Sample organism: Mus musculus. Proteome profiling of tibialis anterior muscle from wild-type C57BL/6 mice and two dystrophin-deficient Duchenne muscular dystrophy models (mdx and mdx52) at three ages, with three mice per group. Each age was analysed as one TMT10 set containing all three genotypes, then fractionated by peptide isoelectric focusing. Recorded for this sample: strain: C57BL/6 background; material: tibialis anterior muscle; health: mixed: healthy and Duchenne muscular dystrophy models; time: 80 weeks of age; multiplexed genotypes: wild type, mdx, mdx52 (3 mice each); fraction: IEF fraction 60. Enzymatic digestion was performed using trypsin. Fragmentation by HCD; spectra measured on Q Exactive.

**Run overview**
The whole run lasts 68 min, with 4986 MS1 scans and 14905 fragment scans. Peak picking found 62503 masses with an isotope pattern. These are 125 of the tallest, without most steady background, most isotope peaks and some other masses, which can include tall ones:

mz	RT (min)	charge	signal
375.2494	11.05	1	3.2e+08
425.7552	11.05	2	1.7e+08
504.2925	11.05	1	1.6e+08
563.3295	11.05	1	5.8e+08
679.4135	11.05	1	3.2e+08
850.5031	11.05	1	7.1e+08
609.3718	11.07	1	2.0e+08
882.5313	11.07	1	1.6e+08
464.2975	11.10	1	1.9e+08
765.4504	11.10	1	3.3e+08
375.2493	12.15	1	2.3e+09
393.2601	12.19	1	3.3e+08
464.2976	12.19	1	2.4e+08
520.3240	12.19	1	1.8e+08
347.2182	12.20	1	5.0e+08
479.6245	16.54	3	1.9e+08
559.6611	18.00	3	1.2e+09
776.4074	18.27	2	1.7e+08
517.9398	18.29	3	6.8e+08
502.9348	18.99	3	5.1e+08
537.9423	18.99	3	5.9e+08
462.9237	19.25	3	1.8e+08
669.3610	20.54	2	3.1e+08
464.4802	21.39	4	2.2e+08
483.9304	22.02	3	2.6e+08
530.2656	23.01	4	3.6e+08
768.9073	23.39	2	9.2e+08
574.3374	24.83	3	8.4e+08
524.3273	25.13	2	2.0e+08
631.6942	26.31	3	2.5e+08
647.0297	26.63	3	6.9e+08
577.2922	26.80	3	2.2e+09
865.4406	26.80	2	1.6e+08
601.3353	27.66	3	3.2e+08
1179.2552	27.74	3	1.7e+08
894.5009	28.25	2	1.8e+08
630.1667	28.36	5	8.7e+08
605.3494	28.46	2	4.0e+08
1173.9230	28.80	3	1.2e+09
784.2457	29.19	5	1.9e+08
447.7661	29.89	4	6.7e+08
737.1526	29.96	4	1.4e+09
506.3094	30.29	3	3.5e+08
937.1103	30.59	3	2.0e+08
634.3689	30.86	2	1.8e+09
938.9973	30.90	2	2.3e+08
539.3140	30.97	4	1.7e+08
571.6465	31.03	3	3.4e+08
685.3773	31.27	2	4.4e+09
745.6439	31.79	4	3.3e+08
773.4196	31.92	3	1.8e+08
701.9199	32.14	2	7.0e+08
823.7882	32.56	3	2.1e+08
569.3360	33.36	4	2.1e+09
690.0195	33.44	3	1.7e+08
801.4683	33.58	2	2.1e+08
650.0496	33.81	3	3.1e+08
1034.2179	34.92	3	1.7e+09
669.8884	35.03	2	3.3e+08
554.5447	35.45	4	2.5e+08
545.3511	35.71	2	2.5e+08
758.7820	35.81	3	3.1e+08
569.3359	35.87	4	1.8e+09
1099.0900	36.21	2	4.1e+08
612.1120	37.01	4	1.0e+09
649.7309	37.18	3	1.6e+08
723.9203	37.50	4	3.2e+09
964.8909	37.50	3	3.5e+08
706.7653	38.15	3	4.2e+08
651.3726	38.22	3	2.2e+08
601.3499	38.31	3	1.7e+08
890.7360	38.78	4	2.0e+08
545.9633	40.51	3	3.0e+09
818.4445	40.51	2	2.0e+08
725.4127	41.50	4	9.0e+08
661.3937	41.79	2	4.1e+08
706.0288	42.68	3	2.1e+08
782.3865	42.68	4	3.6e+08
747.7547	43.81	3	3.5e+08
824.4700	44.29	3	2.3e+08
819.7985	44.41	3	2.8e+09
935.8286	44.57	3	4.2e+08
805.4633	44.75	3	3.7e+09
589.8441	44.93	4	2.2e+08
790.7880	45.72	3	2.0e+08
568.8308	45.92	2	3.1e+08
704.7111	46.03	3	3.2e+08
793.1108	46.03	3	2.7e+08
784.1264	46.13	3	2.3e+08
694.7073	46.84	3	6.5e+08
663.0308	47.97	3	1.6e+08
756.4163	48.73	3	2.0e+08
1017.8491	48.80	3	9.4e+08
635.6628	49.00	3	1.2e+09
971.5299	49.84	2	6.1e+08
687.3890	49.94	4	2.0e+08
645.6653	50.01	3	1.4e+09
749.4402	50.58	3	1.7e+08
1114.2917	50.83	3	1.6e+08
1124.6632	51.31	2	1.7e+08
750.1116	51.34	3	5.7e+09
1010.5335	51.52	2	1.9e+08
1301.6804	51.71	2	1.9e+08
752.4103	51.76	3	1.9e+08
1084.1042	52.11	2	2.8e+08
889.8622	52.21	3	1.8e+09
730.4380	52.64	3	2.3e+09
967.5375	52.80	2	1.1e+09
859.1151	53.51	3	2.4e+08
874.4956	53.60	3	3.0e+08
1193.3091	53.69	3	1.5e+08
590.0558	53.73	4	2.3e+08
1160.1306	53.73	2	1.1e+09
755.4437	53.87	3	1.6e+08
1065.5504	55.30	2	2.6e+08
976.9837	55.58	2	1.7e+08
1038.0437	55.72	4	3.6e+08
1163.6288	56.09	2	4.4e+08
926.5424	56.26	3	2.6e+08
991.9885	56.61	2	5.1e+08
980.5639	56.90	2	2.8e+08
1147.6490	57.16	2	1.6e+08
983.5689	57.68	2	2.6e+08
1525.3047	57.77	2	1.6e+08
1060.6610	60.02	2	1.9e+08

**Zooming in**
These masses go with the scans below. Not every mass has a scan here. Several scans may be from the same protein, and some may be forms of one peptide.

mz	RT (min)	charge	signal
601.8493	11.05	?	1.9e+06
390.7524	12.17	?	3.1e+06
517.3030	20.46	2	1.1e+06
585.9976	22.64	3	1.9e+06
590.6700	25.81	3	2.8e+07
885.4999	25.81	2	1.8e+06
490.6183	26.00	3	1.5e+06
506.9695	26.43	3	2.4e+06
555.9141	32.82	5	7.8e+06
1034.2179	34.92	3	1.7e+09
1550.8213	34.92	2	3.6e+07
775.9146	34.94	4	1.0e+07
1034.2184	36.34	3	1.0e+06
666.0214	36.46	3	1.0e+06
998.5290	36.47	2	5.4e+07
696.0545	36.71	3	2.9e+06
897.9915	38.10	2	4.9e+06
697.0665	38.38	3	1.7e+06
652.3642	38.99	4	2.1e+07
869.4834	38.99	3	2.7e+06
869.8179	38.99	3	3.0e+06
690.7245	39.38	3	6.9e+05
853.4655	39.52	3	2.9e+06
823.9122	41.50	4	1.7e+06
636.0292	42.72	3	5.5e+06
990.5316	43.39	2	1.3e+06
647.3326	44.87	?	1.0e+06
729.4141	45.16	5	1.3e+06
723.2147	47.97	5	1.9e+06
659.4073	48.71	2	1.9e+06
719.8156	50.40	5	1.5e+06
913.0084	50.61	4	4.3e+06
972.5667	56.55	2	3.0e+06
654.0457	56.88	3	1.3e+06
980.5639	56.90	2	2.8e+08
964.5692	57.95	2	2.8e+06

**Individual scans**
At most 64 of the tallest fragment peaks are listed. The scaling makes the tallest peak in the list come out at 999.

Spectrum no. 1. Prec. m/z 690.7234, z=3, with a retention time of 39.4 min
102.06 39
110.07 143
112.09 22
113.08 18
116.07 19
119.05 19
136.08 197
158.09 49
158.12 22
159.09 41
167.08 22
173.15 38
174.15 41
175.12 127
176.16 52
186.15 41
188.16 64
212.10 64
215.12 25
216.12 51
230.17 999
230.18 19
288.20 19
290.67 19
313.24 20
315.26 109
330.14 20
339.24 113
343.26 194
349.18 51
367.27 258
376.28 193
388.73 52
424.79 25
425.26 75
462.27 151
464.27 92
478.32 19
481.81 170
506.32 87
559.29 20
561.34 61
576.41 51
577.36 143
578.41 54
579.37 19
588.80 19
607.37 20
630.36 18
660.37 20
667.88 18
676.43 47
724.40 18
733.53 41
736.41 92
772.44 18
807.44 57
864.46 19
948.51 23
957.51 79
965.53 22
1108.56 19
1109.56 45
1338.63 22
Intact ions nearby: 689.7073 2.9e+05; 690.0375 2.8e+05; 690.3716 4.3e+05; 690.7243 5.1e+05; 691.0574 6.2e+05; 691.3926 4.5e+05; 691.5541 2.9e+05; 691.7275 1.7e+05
Putative IDs:
1) [TMT6plex]-LYTEAWDNDK[TMT6plex]K[TMT6plex] [99%]
Fragment matches: 376.28 = y1; 733.53 = y2; 367.27 = y2(2+); 424.79 = y3(2+); 481.81 = y4(2+); 667.88 = y7(2+); 864.46 = y10(2+); 343.26 = b1; 506.32 = b2; 607.37 = b3; 736.41 = b4; 807.44 = b5; 1108.56 = b7; 315.26 = a1; 478.32 = a2; 579.37 = a3; 102.06 = imm E; 136.08 = imm Y; 159.09 = imm W; 230.17 = tag ion

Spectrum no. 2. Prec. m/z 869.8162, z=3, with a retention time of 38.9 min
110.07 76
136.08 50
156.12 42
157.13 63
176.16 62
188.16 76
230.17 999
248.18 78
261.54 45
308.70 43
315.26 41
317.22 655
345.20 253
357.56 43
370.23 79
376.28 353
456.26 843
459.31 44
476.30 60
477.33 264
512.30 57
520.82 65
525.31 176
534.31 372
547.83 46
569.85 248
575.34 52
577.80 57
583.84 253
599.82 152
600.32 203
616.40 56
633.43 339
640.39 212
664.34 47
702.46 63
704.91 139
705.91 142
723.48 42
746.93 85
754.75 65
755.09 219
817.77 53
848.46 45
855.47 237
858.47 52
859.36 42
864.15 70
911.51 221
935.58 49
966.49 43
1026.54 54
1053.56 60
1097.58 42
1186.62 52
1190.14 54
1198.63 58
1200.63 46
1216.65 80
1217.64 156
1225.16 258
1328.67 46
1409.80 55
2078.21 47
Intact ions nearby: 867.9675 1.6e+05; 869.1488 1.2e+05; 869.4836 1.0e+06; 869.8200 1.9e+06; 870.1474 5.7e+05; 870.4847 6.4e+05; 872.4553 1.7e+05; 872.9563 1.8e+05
Putative IDs:
1) [TMT6plex]-DK[TMT6plex]YTTVLETADYDRTK[TMT6plex] as its M+1 isotope [99%]
Fragment matches: 376.28 = y1; 477.33 = y2; 633.43 = y3; 317.22 = y3(2+); 911.51 = y5; 456.26 = y5(2+); 1026.54 = y6; 1097.58 = y7; 1198.63 = y8; 599.82 = y8(2+); 664.34 = y9(2+); 754.75 = y15(3+); 345.20 = b1; 702.46 = b2; 534.31 = b5(2+); 583.84 = b6(2+); 640.39 = b7(2+); 704.91 = b8(2+); 848.46 = b11(2+); 459.31 = y2-H2O; 616.40 = y3-NH3; 308.70 = y3-NH3(2+); 525.31 = b5-H2O(2+); 136.08 = imm Y; 230.17 = tag ion; 600.32 = y8(2+) 13C; 755.09 = y15(3+) 13C

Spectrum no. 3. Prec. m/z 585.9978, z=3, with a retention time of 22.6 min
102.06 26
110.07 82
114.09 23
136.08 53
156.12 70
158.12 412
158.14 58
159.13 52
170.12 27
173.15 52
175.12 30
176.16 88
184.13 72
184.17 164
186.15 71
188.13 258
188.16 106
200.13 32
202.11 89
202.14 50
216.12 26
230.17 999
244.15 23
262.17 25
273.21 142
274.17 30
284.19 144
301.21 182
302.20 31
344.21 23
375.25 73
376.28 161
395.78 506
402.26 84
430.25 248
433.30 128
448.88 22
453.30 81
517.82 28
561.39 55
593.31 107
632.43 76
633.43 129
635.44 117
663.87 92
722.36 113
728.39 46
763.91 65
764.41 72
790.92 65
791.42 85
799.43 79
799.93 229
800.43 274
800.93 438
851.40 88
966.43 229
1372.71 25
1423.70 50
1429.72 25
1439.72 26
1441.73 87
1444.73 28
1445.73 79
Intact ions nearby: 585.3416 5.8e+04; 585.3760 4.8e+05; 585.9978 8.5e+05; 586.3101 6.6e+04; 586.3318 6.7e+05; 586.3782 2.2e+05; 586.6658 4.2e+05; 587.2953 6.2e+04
Putative IDs:
1) [TMT6plex]-AEYEEDK[TMT6plex]GK[TMT6plex] [99%]
Fragment matches: 376.28 = y1; 433.30 = y2; 395.78 = y3(2+); 453.30 = y4(2+); 517.82 = y5(2+); 663.87 = y7(2+); 728.39 = y8(2+); 301.21 = b1; 430.25 = b2; 593.31 = b3; 722.36 = b4; 851.40 = b5; 966.43 = b6; 273.21 = a1; 402.26 = a2; 102.06 = imm E; 136.08 = imm Y; 230.17 = tag ion

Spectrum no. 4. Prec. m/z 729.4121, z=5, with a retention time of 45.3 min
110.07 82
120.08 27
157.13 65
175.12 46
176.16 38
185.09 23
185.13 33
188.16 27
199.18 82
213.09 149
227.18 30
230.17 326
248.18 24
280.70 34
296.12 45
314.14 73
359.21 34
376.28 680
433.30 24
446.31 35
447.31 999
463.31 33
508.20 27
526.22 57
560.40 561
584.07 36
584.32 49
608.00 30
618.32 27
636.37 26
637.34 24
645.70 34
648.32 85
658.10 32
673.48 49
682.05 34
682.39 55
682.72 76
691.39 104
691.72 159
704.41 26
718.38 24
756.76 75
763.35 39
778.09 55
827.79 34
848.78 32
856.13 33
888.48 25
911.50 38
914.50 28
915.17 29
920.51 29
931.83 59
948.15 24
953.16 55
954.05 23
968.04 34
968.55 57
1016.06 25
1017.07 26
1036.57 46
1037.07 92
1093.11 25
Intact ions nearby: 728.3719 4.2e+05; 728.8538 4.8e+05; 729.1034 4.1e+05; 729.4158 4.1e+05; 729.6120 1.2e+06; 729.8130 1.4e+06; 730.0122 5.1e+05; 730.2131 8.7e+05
Putative IDs:
1) [TMT6plex]-EAW[Dioxidation]DK[TMT6plex]DK[TMT6plex]TQIHIM[Oxidation]PDTPDIILAK[TMT6plex] [70%]
2) [TMT6plex]-EAW[Dioxidation]DK[TMT6plex]DK[TMT6plex]TQIHIMPDTP[Oxidation]DIILAK[TMT6plex] [5%]
3) [TMT6plex]-EAW[Dioxidation]DK[TMT6plex]DK[TMT6plex]TQIHIMP[Oxidation]DTPDIILAK[TMT6plex] [5%]
The doubt is over which residue is modified.
Fragment matches (top candidate): 376.28 = y1; 447.31 = y2; 560.40 = y3; 280.70 = y3(2+); 673.48 = y4; 359.21 = b1; 648.32 = b3; 763.35 = b4; 618.32 = b6(2+); 911.50 = b9(2+); 608.00 = b9(3+); 968.04 = b10(2+); 645.70 = b10(3+); 1036.57 = b11(2+); 691.39 = b11(3+); 1093.11 = b12(2+); 778.09 = b13(3+); 848.78 = b15(3+); 953.16 = b18(3+); 1017.07 = y16-H2O(2+); 157.13 = int(LA-CO); 185.09 = int(PD-CO); 185.13 = int(LA); 199.18 = int(II-CO); 213.09 = int(PD); 227.18 = int(II); 296.12 = int(PDT-H2O); 314.14 = int(PDT); 526.22 = int(PDTPD); 110.07 = imm H; 230.17 = tag ion; 691.72 = b11(3+) 13C; 968.55 = b10(2+) 13C; 1037.07 = b11(2+) 13C

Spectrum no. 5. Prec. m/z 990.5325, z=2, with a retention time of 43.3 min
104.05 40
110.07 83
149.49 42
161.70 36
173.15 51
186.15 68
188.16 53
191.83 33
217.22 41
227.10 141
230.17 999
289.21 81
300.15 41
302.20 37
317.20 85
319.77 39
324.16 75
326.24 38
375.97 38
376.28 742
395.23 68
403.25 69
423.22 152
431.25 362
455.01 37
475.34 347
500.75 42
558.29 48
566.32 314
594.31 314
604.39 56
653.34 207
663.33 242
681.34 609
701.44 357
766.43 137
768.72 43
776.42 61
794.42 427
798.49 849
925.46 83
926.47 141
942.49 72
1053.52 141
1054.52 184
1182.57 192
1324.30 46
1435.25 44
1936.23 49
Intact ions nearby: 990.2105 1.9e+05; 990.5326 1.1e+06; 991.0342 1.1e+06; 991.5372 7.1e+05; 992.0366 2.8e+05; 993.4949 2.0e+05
Putative IDs:
1) [TMT6plex]-SNYSIMQEPPEVK[TMT6plex] [99%]
Fragment matches: 376.28 = y1; 475.34 = y2; 604.39 = y3; 701.44 = y4; 798.49 = y5; 317.20 = b1; 431.25 = b2; 594.31 = b3; 681.34 = b4; 794.42 = b5; 925.46 = b6; 1053.52 = b7; 1182.57 = b8; 663.33 = b4-H2O; 776.42 = b5-H2O; 289.21 = a1; 403.25 = a2; 566.32 = a3; 653.34 = a4; 766.43 = a5; 227.10 = int(EP); 324.16 = int(EPP); 423.22 = int(PPEV); 104.05 = imm M; 230.17 = tag ion; 1054.52 = b7 13C

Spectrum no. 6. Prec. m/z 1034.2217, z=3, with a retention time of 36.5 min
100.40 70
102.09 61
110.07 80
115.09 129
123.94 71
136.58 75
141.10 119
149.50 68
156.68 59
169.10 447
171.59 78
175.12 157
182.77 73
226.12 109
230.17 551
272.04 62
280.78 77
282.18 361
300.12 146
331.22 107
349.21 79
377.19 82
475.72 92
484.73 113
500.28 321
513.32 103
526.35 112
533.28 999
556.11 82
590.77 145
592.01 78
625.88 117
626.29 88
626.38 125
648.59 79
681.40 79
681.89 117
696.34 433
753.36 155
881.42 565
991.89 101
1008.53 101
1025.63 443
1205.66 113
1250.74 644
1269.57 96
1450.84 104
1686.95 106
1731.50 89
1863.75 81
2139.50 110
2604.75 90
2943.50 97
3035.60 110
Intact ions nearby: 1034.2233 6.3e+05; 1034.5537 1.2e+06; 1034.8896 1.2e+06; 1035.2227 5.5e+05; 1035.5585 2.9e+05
Putative IDs:
1) [TMT6plex]-TSDYGQSETATPALAQPQPAK[TMT6plex]PVER [90%]
Fragment matches: 175.12 = y1; 500.28 = y4; 1025.63 = y7; 513.32 = y7(2+); 1250.74 = y9; 625.88 = y9(2+); 331.22 = b1; 533.28 = b3; 696.34 = b4; 753.36 = b5; 881.42 = b6; 141.10 = int(PA-CO); 169.10 = int(PA); 226.12 = int(QP); 282.18 = int(PAL); 526.35 = int(PAK[TMT6plex]); 230.17 = tag ion; 626.38 = y9(2+) 13C

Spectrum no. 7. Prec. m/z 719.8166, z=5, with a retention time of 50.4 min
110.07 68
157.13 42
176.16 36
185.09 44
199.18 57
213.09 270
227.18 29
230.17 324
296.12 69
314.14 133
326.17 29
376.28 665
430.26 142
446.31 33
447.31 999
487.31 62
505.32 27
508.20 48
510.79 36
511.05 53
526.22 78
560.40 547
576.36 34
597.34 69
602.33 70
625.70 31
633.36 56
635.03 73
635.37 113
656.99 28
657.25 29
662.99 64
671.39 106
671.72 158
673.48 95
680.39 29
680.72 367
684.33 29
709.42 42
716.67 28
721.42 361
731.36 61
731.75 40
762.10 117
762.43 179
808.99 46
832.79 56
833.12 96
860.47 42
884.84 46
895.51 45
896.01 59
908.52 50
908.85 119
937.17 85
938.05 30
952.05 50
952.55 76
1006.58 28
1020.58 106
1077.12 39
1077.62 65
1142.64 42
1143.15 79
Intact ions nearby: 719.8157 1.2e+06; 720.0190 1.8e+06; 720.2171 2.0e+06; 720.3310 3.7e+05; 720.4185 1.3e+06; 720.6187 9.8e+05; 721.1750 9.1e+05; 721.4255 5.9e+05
Putative IDs:
1) [TMT6plex]-EAWDK[TMT6plex]DK[TMT6plex]TQIHIMPDTPDIILAK[TMT6plex] [99%]
Fragment matches: 376.28 = y1; 447.31 = y2; 560.40 = y3; 673.48 = y4; 731.36 = b4; 602.33 = b6(2+); 895.51 = b9(2+); 597.34 = b9(3+); 952.05 = b10(2+); 635.03 = b10(3+); 1020.58 = b11(2+); 680.72 = b11(3+); 1077.12 = b12(2+); 1142.64 = b13(2+); 762.10 = b13(3+); 832.79 = b15(3+); 937.17 = b18(3+); 185.09 = int(PD-CO); 199.18 = int(II-CO); 213.09 = int(PD); 227.18 = int(II); 296.12 = int(PDT-H2O); 314.14 = int(PDT); 326.17 = int(PDI); 526.22 = int(PDTPD); 110.07 = imm H; 230.17 = tag ion; 635.37 = b10(3+) 13C; 762.43 = b13(3+) 13C; 833.12 = b15(3+) 13C; 896.01 = b9(2+) 13C; 952.55 = b10(2+) 13C; 1077.62 = b12(2+) 13C; 1143.15 = b13(2+) 13C

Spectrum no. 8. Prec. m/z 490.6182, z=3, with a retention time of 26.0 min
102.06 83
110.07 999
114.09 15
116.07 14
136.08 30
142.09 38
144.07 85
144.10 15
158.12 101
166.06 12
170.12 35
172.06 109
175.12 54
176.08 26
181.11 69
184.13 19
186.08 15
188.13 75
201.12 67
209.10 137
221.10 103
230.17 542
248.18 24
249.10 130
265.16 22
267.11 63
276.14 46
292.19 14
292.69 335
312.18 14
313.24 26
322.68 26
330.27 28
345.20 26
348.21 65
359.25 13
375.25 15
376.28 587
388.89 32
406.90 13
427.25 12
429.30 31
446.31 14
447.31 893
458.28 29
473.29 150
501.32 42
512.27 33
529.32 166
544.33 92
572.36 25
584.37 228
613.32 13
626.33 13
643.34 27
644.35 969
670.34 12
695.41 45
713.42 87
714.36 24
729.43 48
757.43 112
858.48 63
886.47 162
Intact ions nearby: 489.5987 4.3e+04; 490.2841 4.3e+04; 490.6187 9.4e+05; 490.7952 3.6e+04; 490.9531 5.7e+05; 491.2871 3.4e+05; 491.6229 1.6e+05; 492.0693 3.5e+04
Putative IDs:
1) [TMT6plex]-AK[Succinyl]DIEHAK[TMT6plex] [90%]
Fragment matches: 376.28 = y1; 447.31 = y2; 584.37 = y3; 292.69 = y3(2+); 713.42 = y4; 529.32 = b2; 265.16 = b2(2+); 644.35 = b3; 322.68 = b3(2+); 757.43 = b4; 886.47 = b5; 512.27 = b6(2+); 359.25 = y1-NH3; 429.30 = y2-H2O; 695.41 = y4-H2O; 348.21 = y4-H2O(2+); 626.33 = b3-H2O; 501.32 = a2; 729.43 = a4; 858.48 = a5; 181.11 = int(HA-CO); 209.10 = int(HA); 249.10 = int(EH-H2O); 267.11 = int(EH); 102.06 = imm E; 110.07 = imm H; 230.17 = tag ion

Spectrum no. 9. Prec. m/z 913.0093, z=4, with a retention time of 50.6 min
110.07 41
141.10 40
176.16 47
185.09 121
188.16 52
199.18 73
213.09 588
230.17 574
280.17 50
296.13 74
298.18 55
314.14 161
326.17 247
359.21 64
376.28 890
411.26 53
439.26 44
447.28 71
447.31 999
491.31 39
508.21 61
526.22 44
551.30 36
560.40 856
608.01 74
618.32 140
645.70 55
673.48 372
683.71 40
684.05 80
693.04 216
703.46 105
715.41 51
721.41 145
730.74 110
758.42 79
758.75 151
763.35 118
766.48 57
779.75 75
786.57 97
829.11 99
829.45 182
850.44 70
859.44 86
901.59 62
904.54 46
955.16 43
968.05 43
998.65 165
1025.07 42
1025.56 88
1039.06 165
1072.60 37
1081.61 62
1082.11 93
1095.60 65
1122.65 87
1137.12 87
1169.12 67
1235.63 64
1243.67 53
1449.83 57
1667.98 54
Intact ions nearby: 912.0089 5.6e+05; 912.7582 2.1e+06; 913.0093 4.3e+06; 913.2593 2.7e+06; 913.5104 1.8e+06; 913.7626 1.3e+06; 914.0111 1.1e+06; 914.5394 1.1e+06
Putative IDs:
1) [TMT6plex]-EAWDK[TMT6plex]DK[TMT6plex]TQIHIM[Oxidation]PDTPDIILAK[TMT6plex] and a potassium ion in place of a proton (+37.956 Da), position not fixed by the fragments [25%]
2) [TMT6plex]-EAW[Oxidation]DK[TMT6plex]DK[TMT6plex]TQIHIMPDTPDIILAK[TMT6plex], carrying a potassium ion in place of a proton (+37.956 Da) at an undetermined site [5%]
3) anything else [70%]
The doubt is over which residue is modified.
Fragment matches (top candidate): 376.28 = y1; 447.31 = y2; 560.40 = y3; 673.48 = y4; 786.57 = y5; 901.59 = y6; 998.65 = y7; 359.21 = b1; 955.16 = b18(3+); 185.09 = int(PD-CO); 213.09 = int(PD); 296.13 = int(PDT-H2O); 314.14 = int(PDT); 326.17 = int(PDI); 439.26 = int(PDII); 526.22 = int(PDTPD); 110.07 = imm H; 230.17 = tag ion

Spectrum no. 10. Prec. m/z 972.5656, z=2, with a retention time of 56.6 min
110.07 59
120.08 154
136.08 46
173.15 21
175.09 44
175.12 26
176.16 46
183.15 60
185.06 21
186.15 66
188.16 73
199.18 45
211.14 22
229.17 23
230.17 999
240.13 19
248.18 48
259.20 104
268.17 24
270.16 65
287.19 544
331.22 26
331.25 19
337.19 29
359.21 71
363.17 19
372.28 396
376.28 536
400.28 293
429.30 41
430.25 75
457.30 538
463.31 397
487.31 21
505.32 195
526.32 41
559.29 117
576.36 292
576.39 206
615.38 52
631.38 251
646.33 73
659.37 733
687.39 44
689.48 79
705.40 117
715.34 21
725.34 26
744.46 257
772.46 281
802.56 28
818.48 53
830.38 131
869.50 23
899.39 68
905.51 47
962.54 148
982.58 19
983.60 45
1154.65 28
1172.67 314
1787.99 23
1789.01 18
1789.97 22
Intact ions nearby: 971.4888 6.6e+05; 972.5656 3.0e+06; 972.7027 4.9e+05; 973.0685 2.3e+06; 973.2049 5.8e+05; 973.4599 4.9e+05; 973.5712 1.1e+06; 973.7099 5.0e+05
Putative IDs:
1) [TMT6plex]-GIGW[Oxidation]LPLGSLEAEK[TMT6plex] [90%]
Fragment matches: 376.28 = y1; 505.32 = y2; 576.36 = y3; 705.40 = y4; 818.48 = y5; 905.51 = y6; 962.54 = y7; 1172.67 = y9; 287.19 = b1; 400.28 = b2; 457.30 = b3; 659.37 = b4; 772.46 = b5; 869.50 = b6; 982.58 = b7; 487.31 = y2-H2O; 687.39 = y4-H2O; 1154.65 = y9-H2O; 259.20 = a1; 372.28 = a2; 429.30 = a3; 631.38 = a4; 744.46 = a5; 183.15 = int(LP-CO); 211.14 = int(LP); 268.17 = int(PLG); 230.17 = tag ion

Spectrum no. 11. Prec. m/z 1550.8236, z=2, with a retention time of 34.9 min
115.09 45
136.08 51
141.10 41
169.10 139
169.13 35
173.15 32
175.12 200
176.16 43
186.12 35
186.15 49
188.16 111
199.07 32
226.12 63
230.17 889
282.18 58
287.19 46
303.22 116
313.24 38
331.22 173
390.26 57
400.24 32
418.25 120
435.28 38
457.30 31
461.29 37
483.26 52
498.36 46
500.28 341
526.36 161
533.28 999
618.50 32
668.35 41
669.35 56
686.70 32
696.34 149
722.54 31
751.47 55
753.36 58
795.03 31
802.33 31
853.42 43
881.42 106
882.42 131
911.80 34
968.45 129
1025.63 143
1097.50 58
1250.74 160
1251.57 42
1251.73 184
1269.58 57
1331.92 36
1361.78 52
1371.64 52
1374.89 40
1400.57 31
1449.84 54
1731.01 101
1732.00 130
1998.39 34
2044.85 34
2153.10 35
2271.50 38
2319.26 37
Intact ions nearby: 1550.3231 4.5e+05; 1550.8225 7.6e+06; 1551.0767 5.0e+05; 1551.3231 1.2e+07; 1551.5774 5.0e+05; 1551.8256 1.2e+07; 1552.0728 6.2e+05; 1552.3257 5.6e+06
Same neutral mass as scan 6, at another charge, but 2 min earlier. Shared peaks include that scan's b3, b4, b5, b6, y1, y4, y7 and y9.
Putative IDs:
1) [TMT6plex]-TSDYGQSETATPALAQPQPAK[TMT6plex]PVER [99%]
Fragment matches: 175.12 = y1; 500.28 = y4; 1025.63 = y7; 1250.74 = y9; 1449.84 = y11; 1731.01 = y14; 331.22 = b1; 418.25 = b2; 533.28 = b3; 696.34 = b4; 753.36 = b5; 881.42 = b6; 968.45 = b7; 1097.50 = b8; 1269.58 = b10; 483.26 = y4-NH3; 1361.78 = y10-NH3; 400.24 = b2-H2O; 1251.57 = b10-H2O; 303.22 = a1; 390.26 = a2; 668.35 = a4; 853.42 = a6; 141.10 = int(PA-CO); 169.10 = int(PA); 226.12 = int(QP); 282.18 = int(PAL); 526.36 = int(PAK[TMT6plex]); 751.47 = int(PQPAK[TMT6plex]); 136.08 = imm Y; 230.17 = tag ion; 1251.73 = y9 13C; 1732.00 = y14 13C

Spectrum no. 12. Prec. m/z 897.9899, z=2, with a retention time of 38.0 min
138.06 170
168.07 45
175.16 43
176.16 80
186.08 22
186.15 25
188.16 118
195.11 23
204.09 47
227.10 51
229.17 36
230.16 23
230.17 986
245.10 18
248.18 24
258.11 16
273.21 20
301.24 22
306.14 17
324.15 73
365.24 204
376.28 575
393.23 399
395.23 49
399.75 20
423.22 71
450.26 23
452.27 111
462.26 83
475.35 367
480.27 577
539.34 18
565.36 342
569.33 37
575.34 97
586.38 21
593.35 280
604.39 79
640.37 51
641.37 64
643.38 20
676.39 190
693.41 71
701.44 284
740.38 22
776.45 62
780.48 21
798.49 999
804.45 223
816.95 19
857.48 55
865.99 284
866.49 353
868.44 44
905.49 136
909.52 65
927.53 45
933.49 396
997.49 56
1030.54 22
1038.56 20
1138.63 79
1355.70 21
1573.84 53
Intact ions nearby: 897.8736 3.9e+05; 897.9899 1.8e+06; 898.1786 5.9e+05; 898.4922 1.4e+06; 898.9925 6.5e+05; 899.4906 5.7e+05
Against scan 5, the neutral mass is about 185.09 Da lighter. Shared peaks include that scan's y1, y2, y3, y4 and y5. Shifted by that mass: scan 5's b6 to 740.38 (b4 here), b7 to 868.44 (b5 here), b8 to 997.49 (b6 here).
Putative IDs:
1) [TMT6plex]-YSIM[Oxidation]QEPPEVK[TMT6plex] [99%]
Fragment matches: 376.28 = y1; 475.35 = y2; 604.39 = y3; 701.44 = y4; 798.49 = y5; 399.75 = y5(2+); 927.53 = y6; 393.23 = b1; 480.27 = b2; 593.35 = b3; 740.38 = b4; 868.44 = b5; 997.49 = b6; 586.38 = y3-H2O; 780.48 = y5-H2O; 909.52 = y6-H2O; 1038.56 = y7-NH3; 1138.63 = y8-CH4SO; 462.26 = b2-H2O; 575.34 = b3-H2O; 676.39 = b4-CH4SO; 804.45 = b5-CH4SO; 933.49 = b6-CH4SO; 1030.54 = b7-CH4SO; 1355.70 = b10-CH4SO; 365.24 = a1; 452.27 = a2; 565.36 = a3; 865.99 = precursor-CH4SO(2+); 195.11 = int(PP); 227.10 = int(EP); 258.11 = int(QE); 306.14 = int(EPP-H2O); 324.15 = int(EPP); 423.22 = int(PPEV); 230.17 = tag ion; 866.49 = precursor-CH4SO(2+) 13C

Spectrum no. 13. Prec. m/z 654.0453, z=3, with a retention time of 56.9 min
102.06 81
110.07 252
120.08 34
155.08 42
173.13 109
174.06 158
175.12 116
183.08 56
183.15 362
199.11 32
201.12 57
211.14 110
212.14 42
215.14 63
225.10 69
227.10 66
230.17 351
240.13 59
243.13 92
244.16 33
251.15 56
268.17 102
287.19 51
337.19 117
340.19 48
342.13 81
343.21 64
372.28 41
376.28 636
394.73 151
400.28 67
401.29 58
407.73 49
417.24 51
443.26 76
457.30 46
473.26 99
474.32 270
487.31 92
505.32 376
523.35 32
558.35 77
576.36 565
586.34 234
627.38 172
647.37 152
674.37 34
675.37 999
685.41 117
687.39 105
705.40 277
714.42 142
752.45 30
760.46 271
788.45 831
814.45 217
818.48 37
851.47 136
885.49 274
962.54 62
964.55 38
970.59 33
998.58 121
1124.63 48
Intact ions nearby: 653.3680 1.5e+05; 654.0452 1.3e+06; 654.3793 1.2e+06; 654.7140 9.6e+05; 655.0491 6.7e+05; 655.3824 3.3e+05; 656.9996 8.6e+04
Relative to scan 10, the neutral mass is about 16.00 Da heavier. Recurring here: scan 10's b2, b3, y1, y2, y3, y4, y5 and y7. Shifted by that mass: scan 10's b4 to 675.37, b5 to 788.45, b7 to 998.58.
Putative IDs:
1) [TMT6plex]-GIGW[Dioxidation]LPLGSLEAEK[TMT6plex] [90%]
Fragment matches: 376.28 = y1; 505.32 = y2; 576.36 = y3; 705.40 = y4; 818.48 = y5; 962.54 = y7; 287.19 = b1; 400.28 = b2; 457.30 = b3; 675.37 = b4; 788.45 = b5; 998.58 = b7; 487.31 = y2-H2O; 244.16 = y2-H2O(2+); 558.35 = y3-H2O; 687.39 = y4-H2O; 473.26 = y7-NH3(2+); 1124.63 = b9-H2O; 372.28 = a2; 647.37 = a4; 760.46 = a5; 970.59 = a7; 173.13 = int(SL-CO); 183.15 = int(LP-CO); 201.12 = int(SL); 211.14 = int(LP); 215.14 = int(LE-CO); 243.13 = int(LE); 268.17 = int(PLG); 102.06 = imm E; 230.17 = tag ion

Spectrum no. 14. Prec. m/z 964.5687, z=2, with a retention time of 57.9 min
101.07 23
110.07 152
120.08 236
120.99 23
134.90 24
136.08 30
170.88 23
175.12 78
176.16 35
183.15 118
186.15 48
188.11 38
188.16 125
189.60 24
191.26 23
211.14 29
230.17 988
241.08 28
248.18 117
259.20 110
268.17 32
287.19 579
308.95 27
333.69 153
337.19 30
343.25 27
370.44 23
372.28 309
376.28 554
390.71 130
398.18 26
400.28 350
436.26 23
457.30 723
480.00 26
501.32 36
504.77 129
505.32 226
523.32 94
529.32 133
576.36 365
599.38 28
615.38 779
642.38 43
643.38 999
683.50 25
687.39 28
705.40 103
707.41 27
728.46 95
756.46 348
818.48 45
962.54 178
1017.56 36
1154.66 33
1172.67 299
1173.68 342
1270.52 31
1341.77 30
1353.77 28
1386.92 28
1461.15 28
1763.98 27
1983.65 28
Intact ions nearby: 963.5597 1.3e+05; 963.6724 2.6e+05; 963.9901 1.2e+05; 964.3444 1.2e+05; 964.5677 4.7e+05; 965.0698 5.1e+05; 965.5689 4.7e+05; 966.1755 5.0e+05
Compared with scan 10, the neutral mass is about 15.99 Da lighter. Recurring here: scan 10's b3, y1, y2, y3, y4, y5, y7 and y9. Moved by the same mass: that scan's b4 to 643.38, b5 to 756.46.
Putative IDs:
1) [TMT6plex]-GIGWLPLGSLEAEK[TMT6plex] [99%]
Fragment matches: 376.28 = y1; 505.32 = y2; 576.36 = y3; 705.40 = y4; 818.48 = y5; 962.54 = y7; 1172.67 = y9; 287.19 = b1; 400.28 = b2; 457.30 = b3; 643.38 = b4; 756.46 = b5; 687.39 = y4-H2O; 1154.66 = y9-H2O; 259.20 = a1; 372.28 = a2; 615.38 = a4; 728.46 = a5; 183.15 = int(LP-CO); 211.14 = int(LP); 268.17 = int(PLG); 230.17 = tag ion; 1173.68 = y9 13C

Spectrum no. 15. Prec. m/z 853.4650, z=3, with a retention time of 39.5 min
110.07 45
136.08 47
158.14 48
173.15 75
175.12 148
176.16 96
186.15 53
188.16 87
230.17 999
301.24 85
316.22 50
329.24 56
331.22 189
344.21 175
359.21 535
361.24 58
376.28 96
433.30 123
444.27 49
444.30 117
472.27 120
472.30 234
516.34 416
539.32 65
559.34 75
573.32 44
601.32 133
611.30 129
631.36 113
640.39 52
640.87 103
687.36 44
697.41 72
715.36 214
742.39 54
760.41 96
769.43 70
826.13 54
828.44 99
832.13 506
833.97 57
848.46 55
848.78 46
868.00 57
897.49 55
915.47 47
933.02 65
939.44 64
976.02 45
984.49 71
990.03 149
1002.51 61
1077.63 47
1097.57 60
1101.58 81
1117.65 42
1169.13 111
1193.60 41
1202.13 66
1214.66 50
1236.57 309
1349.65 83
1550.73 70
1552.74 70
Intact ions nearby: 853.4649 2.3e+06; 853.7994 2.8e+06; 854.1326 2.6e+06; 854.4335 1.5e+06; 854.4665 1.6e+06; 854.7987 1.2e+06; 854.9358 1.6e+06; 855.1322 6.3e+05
Putative IDs:
1) [TMT6plex]-NQENISSVLYK[TMT6plex]EN[Deamidated]M[Oxidation]GK[TMT6plex] [90%]
Fragment matches: 376.28 = y1; 433.30 = y2; 344.21 = b1; 472.27 = b2; 601.32 = b3; 715.36 = b4; 828.44 = b5; 915.47 = b6; 1002.51 = b7; 1101.58 = b8; 1214.66 = b9; 868.00 = b11(2+); 990.03 = b13(2+); 516.34 = y3-CH4SO; 631.36 = y4-CH4SO; 760.41 = y5-CH4SO; 984.49 = b7-H2O; 316.22 = a1; 444.27 = a2; 573.32 = a3; 687.36 = a4; 832.13 = precursor-CH4SO(3+); 136.08 = imm Y; 230.17 = tag ion

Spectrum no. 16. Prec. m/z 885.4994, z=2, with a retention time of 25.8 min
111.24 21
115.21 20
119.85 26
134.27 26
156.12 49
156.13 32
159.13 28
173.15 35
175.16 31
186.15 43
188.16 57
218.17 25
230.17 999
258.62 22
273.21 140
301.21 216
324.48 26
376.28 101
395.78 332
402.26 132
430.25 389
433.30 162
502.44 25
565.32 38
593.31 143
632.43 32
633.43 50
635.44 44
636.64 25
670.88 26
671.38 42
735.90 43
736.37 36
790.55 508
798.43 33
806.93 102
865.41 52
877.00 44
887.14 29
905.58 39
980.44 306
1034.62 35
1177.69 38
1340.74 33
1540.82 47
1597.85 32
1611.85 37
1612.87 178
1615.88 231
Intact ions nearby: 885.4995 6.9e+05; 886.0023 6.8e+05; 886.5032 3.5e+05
Relative to scan 3, the neutral mass is about 14.01 Da heavier. The peaks in common include that scan's b1, b2, b3, y1 and y2. Shifted by that mass, divided by the ion's charge: that scan's b4 to 736.37, b5 to 865.41, b6 to 980.44, y7(2+) to 670.88.
Putative IDs:
1) [TMT6plex]-AEYE[Methyl]EDK[TMT6plex]GK[TMT6plex] [90%]
Fragment matches: 376.28 = y1; 433.30 = y2; 790.55 = y3; 905.58 = y4; 1034.62 = y5; 1177.69 = y6; 1340.74 = y7; 670.88 = y7(2+); 301.21 = b1; 430.25 = b2; 593.31 = b3; 736.37 = b4; 865.41 = b5; 980.44 = b6; 273.21 = a1; 402.26 = a2; 565.32 = a3; 230.17 = tag ion; 671.38 = y7(2+) 13C

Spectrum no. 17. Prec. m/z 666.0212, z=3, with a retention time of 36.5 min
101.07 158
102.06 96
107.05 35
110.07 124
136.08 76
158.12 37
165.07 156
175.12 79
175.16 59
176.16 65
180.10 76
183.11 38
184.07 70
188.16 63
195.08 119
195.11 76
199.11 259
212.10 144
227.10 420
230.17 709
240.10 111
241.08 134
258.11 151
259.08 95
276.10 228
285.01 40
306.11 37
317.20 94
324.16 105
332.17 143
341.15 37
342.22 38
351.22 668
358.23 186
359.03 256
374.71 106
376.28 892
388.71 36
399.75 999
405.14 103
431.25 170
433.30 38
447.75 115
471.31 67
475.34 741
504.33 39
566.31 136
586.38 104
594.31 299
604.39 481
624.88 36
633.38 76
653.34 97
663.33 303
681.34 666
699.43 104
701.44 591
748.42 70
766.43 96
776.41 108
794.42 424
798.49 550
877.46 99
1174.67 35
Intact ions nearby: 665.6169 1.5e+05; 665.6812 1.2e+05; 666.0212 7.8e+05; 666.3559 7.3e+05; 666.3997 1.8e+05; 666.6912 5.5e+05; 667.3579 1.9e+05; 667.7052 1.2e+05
Compared with scan 5, this peptide measures about 15.99 Da heavier. The peaks in common include scan 5's b3, b4, b5, y1, y2, y3, y4 and y5.
Putative IDs:
1) [TMT6plex]-SNYSIM[Oxidation]QEPPEVK[TMT6plex] [99%]
Fragment matches: 376.28 = y1; 475.34 = y2; 604.39 = y3; 701.44 = y4; 351.22 = y4(2+); 798.49 = y5; 399.75 = y5(2+); 317.20 = b1; 431.25 = b2; 594.31 = b3; 681.34 = b4; 794.42 = b5; 586.38 = y3-H2O; 342.22 = y4-H2O(2+); 663.33 = b4-H2O; 776.41 = b5-H2O; 877.46 = b6-CH4SO; 566.31 = a3; 653.34 = a4; 766.43 = a5; 195.11 = int(PP); 199.11 = int(EP-CO); 227.10 = int(EP); 240.10 = int(QE-H2O); 258.11 = int(QE); 276.10 = int(M[Oxidation]Q); 324.16 = int(EPP); 405.14 = int(M[Oxidation]QE); 101.07 = imm Q; 102.06 = imm E; 136.08 = imm Y; 230.17 = tag ion

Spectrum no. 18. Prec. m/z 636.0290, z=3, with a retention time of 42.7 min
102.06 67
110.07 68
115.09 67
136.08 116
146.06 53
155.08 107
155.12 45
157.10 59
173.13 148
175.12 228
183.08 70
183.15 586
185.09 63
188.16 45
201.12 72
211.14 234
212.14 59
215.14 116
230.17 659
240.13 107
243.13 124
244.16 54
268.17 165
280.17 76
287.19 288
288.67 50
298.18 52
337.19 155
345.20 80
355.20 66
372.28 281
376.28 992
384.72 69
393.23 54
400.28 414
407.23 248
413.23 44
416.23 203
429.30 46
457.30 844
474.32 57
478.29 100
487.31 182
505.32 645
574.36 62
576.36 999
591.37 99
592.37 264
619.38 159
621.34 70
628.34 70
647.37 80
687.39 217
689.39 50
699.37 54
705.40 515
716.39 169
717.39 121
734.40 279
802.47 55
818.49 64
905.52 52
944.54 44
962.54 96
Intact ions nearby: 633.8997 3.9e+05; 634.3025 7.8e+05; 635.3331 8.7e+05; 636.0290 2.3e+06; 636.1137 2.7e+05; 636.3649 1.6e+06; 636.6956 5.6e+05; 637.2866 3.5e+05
Putative IDs:
1) [TMT6plex]-GIGW[Trp->Kynurenin]SPLGSLEAEK[TMT6plex] [90%]
Fragment matches: 376.28 = y1; 505.32 = y2; 576.36 = y3; 705.40 = y4; 818.49 = y5; 905.52 = y6; 962.54 = y7; 287.19 = b1; 400.28 = b2; 457.30 = b3; 647.37 = b4; 734.40 = b5; 944.54 = b7; 487.31 = y2-H2O; 244.16 = y2-H2O(2+); 280.17 = y3-NH3(2+); 687.39 = y4-H2O; 716.39 = b5-H2O; 372.28 = a2; 429.30 = a3; 619.38 = a4; 157.10 = int(SP-CO); 173.13 = int(SL-CO); 183.15 = int(PL-CO); 185.09 = int(SP); 201.12 = int(SL); 211.14 = int(PL); 215.14 = int(LE-CO); 243.13 = int(LE); 268.17 = int(PLG); 298.18 = int(SPL); 355.20 = int(SPLG); 102.06 = imm E; 230.17 = tag ion

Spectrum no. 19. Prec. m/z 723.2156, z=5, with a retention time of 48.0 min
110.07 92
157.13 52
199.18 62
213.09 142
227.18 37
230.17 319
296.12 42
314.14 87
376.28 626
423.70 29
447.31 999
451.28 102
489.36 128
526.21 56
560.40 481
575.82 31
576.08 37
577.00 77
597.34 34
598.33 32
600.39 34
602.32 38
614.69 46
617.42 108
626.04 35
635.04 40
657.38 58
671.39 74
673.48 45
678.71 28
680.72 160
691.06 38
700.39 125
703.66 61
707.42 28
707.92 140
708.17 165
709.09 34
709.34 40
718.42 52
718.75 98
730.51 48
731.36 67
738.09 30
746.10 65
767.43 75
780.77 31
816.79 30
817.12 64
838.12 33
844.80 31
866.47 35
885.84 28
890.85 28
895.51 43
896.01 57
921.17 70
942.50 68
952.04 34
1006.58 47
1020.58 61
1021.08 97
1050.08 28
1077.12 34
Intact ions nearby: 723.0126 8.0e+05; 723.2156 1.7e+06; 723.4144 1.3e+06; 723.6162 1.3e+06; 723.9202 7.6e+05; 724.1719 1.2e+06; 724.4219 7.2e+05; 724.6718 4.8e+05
Putative IDs:
1) [TMT6plex]-EAWDK[TMT6plex]DK[TMT6plex]TQIHIM[Oxidation]PDTPDIILAK[TMT6plex] as its M+1 isotope [80%]
2) [TMT6plex]-EAWDK[TMT6plex]DK[TMT6plex]TQIHIMPDTP[Oxidation]DIILAK[TMT6plex] as its M+1 isotope [10%]
3) [TMT6plex]-EAWDK[TMT6plex]DK[TMT6plex]TQIHIMP[Oxidation]DTPDIILAK[TMT6plex] as its M+1 isotope [10%]
The doubt is over which residue is modified.
Fragment matches (top candidate): 376.28 = y1; 447.31 = y2; 560.40 = y3; 673.48 = y4; 731.36 = b4; 602.32 = b6(2+); 895.51 = b9(2+); 597.34 = b9(3+); 952.04 = b10(2+); 635.04 = b10(3+); 1020.58 = b11(2+); 680.72 = b11(3+); 1077.12 = b12(2+); 718.42 = b12(3+); 767.43 = b13(3+); 838.12 = b15(3+); 942.50 = b18(3+); 199.18 = int(II-CO); 213.09 = int(PD); 227.18 = int(II); 296.12 = int(PDT-H2O); 314.14 = int(PDT); 526.21 = int(PDTPD); 110.07 = imm H; 230.17 = tag ion; 718.75 = b12(3+) 13C; 896.01 = b9(2+) 13C; 1021.08 = b11(2+) 13C

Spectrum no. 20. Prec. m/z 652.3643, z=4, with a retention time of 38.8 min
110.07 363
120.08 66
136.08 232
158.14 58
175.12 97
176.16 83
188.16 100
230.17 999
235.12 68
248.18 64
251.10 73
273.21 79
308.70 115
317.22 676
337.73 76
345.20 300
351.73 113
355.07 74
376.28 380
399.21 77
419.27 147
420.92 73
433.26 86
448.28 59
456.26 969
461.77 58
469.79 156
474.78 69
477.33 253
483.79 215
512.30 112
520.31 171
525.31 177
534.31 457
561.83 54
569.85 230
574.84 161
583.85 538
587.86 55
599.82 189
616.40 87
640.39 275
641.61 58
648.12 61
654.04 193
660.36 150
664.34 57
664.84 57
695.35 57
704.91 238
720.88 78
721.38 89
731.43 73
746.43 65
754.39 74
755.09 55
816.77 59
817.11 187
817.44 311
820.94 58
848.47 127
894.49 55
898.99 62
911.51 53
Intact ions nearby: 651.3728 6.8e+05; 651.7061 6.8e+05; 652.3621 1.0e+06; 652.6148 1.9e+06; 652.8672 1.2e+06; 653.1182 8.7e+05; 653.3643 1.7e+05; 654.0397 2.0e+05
Putative IDs:
1) [TMT6plex]-DK[TMT6plex]YTTVLETADYDRTK[TMT6plex] [99%]
Fragment matches: 376.28 = y1; 477.33 = y2; 317.22 = y3(2+); 911.51 = y5; 456.26 = y5(2+); 599.82 = y8(2+); 664.34 = y9(2+); 720.88 = y10(2+); 820.94 = y12(2+); 345.20 = b1; 351.73 = b2(2+); 433.26 = b3(2+); 483.79 = b4(2+); 534.31 = b5(2+); 583.85 = b6(2+); 640.39 = b7(2+); 704.91 = b8(2+); 848.47 = b11(2+); 616.40 = y3-NH3; 308.70 = y3-NH3(2+); 731.43 = y4-NH3; 894.49 = y5-NH3; 474.78 = b4-H2O(2+); 525.31 = b5-H2O(2+); 574.84 = b6-H2O(2+); 746.43 = b9-H2O(2+); 136.08 = imm Y; 230.17 = tag ion; 664.84 = y9(2+) 13C; 721.38 = y10(2+) 13C

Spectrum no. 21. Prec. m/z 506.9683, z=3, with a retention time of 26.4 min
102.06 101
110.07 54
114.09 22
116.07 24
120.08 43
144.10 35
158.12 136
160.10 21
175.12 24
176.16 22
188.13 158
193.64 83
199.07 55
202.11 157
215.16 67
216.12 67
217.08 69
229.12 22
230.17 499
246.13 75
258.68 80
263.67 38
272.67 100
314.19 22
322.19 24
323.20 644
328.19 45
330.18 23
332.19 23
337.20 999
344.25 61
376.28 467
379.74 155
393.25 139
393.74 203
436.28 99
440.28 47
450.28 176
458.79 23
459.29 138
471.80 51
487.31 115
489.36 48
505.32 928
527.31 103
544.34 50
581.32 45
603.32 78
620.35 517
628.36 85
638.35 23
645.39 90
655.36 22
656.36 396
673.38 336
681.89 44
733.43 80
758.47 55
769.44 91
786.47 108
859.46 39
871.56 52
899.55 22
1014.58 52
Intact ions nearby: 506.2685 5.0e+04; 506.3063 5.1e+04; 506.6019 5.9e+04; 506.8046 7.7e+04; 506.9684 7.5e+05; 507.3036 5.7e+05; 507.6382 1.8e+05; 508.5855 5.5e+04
Putative IDs:
1) [TMT6plex]-RASEILN[Deamidated]EK[TMT6plex] [99%]
Fragment matches: 376.28 = y1; 505.32 = y2; 620.35 = y3; 733.43 = y4; 193.64 = b1(2+); 544.34 = b3; 272.67 = b3(2+); 673.38 = b4; 337.20 = b4(2+); 786.47 = b5; 393.74 = b5(2+); 899.55 = b6; 450.28 = b6(2+); 1014.58 = b7; 487.31 = y2-H2O; 603.32 = y3-NH3; 440.28 = b2-NH3; 527.31 = b3-NH3; 263.67 = b3-H2O(2+); 656.36 = b4-NH3; 328.19 = b4-H2O(2+); 769.44 = b5-NH3; 645.39 = a4; 758.47 = a5; 871.56 = a6; 199.07 = int(SE-H2O); 217.08 = int(SE); 229.12 = int(LN[Deamidated]); 102.06 = imm E; 230.17 = tag ion

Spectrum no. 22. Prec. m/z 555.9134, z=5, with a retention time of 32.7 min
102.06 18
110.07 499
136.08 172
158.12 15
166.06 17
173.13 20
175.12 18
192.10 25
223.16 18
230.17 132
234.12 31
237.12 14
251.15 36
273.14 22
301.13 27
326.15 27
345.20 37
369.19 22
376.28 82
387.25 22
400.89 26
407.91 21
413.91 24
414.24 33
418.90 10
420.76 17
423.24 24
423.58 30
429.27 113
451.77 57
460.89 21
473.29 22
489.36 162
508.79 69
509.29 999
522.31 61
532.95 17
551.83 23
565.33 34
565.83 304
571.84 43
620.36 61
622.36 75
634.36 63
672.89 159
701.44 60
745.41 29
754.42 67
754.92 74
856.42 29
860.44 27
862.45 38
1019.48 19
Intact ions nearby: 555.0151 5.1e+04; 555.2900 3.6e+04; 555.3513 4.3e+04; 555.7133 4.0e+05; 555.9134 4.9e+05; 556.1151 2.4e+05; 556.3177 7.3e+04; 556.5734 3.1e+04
Putative IDs:
1) [TMT6plex]-DAK[TMT6plex]EN[Deamidated]LHYTTVADRPDIK[TMT6plex] as its M+1 isotope [90%]
Fragment matches: 376.28 = y1; 489.36 = y2; 701.44 = y4; 429.27 = y5(2+); 522.31 = y7(2+); 571.84 = y8(2+); 622.36 = y9(2+); 672.89 = y10(2+); 754.42 = y11(2+); 345.20 = b1; 387.25 = b3(2+); 451.77 = b4(2+); 509.29 = b5(2+); 565.83 = b6(2+); 634.36 = b7(2+); 423.24 = b7(3+); 420.76 = y5-NH3(2+); 745.41 = y11-H2O(2+); 223.16 = int(LH-CO); 251.15 = int(LH); 273.14 = int(HY-CO); 301.13 = int(HY); 369.19 = int(DRP); 102.06 = imm E; 110.07 = imm H; 136.08 = imm Y; 230.17 = tag ion; 423.58 = b7(3+) 13C; 754.92 = y11(2+) 13C

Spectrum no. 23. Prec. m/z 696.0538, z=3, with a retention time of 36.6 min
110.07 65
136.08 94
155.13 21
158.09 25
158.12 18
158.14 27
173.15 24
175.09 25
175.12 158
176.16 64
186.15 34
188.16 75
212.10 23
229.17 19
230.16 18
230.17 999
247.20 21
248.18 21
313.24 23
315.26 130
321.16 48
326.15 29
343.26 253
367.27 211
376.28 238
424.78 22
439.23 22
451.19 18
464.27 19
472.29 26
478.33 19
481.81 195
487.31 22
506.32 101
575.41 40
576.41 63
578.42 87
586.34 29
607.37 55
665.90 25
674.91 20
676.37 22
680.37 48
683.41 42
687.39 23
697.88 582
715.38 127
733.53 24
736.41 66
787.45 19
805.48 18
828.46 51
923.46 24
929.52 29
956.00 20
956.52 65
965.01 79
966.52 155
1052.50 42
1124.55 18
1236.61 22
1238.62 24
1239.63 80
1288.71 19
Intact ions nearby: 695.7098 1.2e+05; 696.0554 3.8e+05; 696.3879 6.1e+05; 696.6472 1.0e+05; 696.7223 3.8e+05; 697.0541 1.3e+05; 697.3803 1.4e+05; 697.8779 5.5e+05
Relative to scan 1, this peptide measures about 15.99 Da heavier. The peaks in common include that scan's b2, b3, b4, y1, y2, y2(2+), y3(2+) and y4(2+). Moved by the same mass: scan 1's b7 to 1124.55.
Putative IDs:
1) [TMT6plex]-LYTEAW[Oxidation]DNDK[TMT6plex]K[TMT6plex] [70%]
2) anything else [30%]
Fragment matches: 376.28 = y1; 733.53 = y2; 367.27 = y2(2+); 424.78 = y3(2+); 481.81 = y4(2+); 343.26 = b1; 506.32 = b2; 607.37 = b3; 736.41 = b4; 1124.55 = b7; 315.26 = a1; 478.33 = a2; 136.08 = imm Y; 230.17 = tag ion

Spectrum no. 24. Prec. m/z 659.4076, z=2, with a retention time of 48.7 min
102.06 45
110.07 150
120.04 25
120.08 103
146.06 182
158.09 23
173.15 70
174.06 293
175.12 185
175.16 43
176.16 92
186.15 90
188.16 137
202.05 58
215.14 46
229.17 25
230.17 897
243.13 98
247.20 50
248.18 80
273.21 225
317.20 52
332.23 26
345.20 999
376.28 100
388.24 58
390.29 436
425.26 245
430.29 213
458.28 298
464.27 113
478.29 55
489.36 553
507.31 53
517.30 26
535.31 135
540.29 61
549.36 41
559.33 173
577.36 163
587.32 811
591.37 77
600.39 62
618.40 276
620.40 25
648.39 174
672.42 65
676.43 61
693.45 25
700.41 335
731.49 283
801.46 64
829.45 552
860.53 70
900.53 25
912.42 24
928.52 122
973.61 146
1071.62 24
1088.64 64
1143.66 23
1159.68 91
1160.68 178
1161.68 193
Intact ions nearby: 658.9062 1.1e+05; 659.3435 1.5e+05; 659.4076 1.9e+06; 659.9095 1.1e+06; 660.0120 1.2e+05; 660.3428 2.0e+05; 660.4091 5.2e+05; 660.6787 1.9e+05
Putative IDs:
1) [TMT6plex]-DLELEIK[TMT6plex] [99%]
Fragment matches: 376.28 = y1; 489.36 = y2; 618.40 = y3; 731.49 = y4; 860.53 = y5; 973.61 = y6; 345.20 = b1; 458.28 = b2; 587.32 = b3; 700.41 = b4; 829.45 = b5; 600.39 = y3-H2O; 317.20 = a1; 430.29 = a2; 559.33 = a3; 672.42 = a4; 801.46 = a5; 215.14 = int(LE-CO); 243.13 = int(LE); 102.06 = imm E; 230.17 = tag ion

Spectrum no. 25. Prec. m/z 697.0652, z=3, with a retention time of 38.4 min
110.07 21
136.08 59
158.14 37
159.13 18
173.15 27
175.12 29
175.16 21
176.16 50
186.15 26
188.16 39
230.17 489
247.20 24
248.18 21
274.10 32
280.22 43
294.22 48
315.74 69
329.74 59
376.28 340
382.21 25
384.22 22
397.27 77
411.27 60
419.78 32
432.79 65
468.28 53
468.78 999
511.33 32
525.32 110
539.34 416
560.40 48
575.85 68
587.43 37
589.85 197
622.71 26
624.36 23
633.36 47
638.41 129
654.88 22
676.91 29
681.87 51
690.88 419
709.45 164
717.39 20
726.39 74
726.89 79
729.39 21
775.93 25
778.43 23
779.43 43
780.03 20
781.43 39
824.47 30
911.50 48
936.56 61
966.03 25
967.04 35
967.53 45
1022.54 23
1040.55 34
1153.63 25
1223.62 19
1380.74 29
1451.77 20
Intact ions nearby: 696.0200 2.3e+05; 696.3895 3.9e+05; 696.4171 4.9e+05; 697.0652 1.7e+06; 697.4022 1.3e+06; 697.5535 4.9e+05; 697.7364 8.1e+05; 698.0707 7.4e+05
Putative IDs:
1) [TMT6plex]-K[TMT6plex]AYDLQ[Deamidated]SDAVYK[TMT6plex] [99%]
Fragment matches: 376.28 = y1; 539.34 = y2; 638.41 = y3; 709.45 = y4; 824.47 = y5; 911.50 = y6; 1040.55 = y7; 1153.63 = y8; 587.43 = b1; 294.22 = b1(2+); 329.74 = b2(2+); 411.27 = b3(2+); 936.56 = b4; 468.78 = b4(2+); 525.32 = b5(2+); 589.85 = b6(2+); 633.36 = b7(2+); 1380.74 = b8; 690.88 = b8(2+); 1451.77 = b9; 726.39 = b9(2+); 775.93 = b10(2+); 1022.54 = y7-H2O; 624.36 = b7-H2O(2+); 681.87 = b8-H2O(2+); 717.39 = b9-H2O(2+); 274.10 = int(SDA); 136.08 = imm Y; 230.17 = tag ion; 726.89 = b9(2+) 13C

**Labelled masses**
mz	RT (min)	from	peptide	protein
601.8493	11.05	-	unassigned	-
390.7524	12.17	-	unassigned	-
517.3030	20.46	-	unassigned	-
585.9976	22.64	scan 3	[TMT6plex]-AEYEEDK[TMT6plex]GK[TMT6plex]	Neb
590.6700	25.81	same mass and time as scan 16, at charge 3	[TMT6plex]-AEYE[Methyl]EDK[TMT6plex]GK[TMT6plex]	Neb
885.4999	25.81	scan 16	[TMT6plex]-AEYE[Methyl]EDK[TMT6plex]GK[TMT6plex]	Neb
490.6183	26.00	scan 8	[TMT6plex]-AK[Succinyl]DIEHAK[TMT6plex]	Neb
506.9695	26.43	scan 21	[TMT6plex]-RASEILN[Deamidated]EK[TMT6plex]	Neb
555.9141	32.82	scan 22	[TMT6plex]-DAK[TMT6plex]EN[Deamidated]LHYTTVADRPDIK[TMT6plex] as its M+1 isotope	Neb
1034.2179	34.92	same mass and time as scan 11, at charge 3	[TMT6plex]-TSDYGQSETATPALAQPQPAK[TMT6plex]PVER	Neb
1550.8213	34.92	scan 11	[TMT6plex]-TSDYGQSETATPALAQPQPAK[TMT6plex]PVER	Neb
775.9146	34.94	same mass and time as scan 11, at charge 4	[TMT6plex]-TSDYGQSETATPALAQPQPAK[TMT6plex]PVER	Neb
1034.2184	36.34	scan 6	[TMT6plex]-TSDYGQSETATPALAQPQPAK[TMT6plex]PVER	Neb
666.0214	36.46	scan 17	[TMT6plex]-SNYSIM[Oxidation]QEPPEVK[TMT6plex]	Neb
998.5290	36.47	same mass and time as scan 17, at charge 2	[TMT6plex]-SNYSIM[Oxidation]QEPPEVK[TMT6plex]	Neb
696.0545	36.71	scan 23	[TMT6plex]-LYTEAW[Oxidation]DNDK[TMT6plex]K[TMT6plex] (uncertain)	Neb, if the peptide is right
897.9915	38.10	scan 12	[TMT6plex]-YSIM[Oxidation]QEPPEVK[TMT6plex]	Neb
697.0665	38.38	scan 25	[TMT6plex]-K[TMT6plex]AYDLQ[Deamidated]SDAVYK[TMT6plex]	Neb
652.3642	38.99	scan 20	[TMT6plex]-DK[TMT6plex]YTTVLETADYDRTK[TMT6plex]	Neb
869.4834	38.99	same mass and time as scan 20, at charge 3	[TMT6plex]-DK[TMT6plex]YTTVLETADYDRTK[TMT6plex]	Neb
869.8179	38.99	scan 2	[TMT6plex]-DK[TMT6plex]YTTVLETADYDRTK[TMT6plex] as its M+1 isotope	Neb
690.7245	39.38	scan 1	[TMT6plex]-LYTEAWDNDK[TMT6plex]K[TMT6plex]	Neb
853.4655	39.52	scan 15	[TMT6plex]-NQENISSVLYK[TMT6plex]EN[Deamidated]M[Oxidation]GK[TMT6plex]	Neb
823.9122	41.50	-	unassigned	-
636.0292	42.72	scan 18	[TMT6plex]-GIGW[Trp->Kynurenin]SPLGSLEAEK[TMT6plex]	Neb
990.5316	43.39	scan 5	[TMT6plex]-SNYSIMQEPPEVK[TMT6plex]	Neb
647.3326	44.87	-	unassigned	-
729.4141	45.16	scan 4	[TMT6plex]-EAW[Dioxidation]DK[TMT6plex]DK[TMT6plex]TQIHIM[Oxidation]PDTPDIILAK[TMT6plex] (site uncertain)	Neb
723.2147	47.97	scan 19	[TMT6plex]-EAWDK[TMT6plex]DK[TMT6plex]TQIHIM[Oxidation]PDTPDIILAK[TMT6plex] as its M+1 isotope (site uncertain)	Neb
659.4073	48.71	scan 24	[TMT6plex]-DLELEIK[TMT6plex]	a variant or close relative of Neb
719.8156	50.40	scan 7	[TMT6plex]-EAWDK[TMT6plex]DK[TMT6plex]TQIHIMPDTPDIILAK[TMT6plex]	Neb
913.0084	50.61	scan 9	[TMT6plex]-EAWDK[TMT6plex]DK[TMT6plex]TQIHIM[Oxidation]PDTPDIILAK[TMT6plex] with a potassium ion in place of a proton (+37.956 Da); the site is not settled (only a guess)	Neb, if the peptide is right
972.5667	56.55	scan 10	[TMT6plex]-GIGW[Oxidation]LPLGSLEAEK[TMT6plex]	Neb
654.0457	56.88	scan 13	[TMT6plex]-GIGW[Dioxidation]LPLGSLEAEK[TMT6plex]	Neb
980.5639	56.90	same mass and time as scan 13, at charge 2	[TMT6plex]-GIGW[Dioxidation]LPLGSLEAEK[TMT6plex]	Neb
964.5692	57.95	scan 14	[TMT6plex]-GIGWLPLGSLEAEK[TMT6plex]	Neb

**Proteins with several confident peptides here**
- Scans 1, 2, 3, 4, 5, 6, 7, 8, 10, 11, 12, 13, 14, 15, 16, 17, 18, 19, 20, 21, 22, 24 and 25: 15 peptides of Nebulin (Neb, A0A571BF58) or of its close relatives. Scans 9 and 23 may belong here too.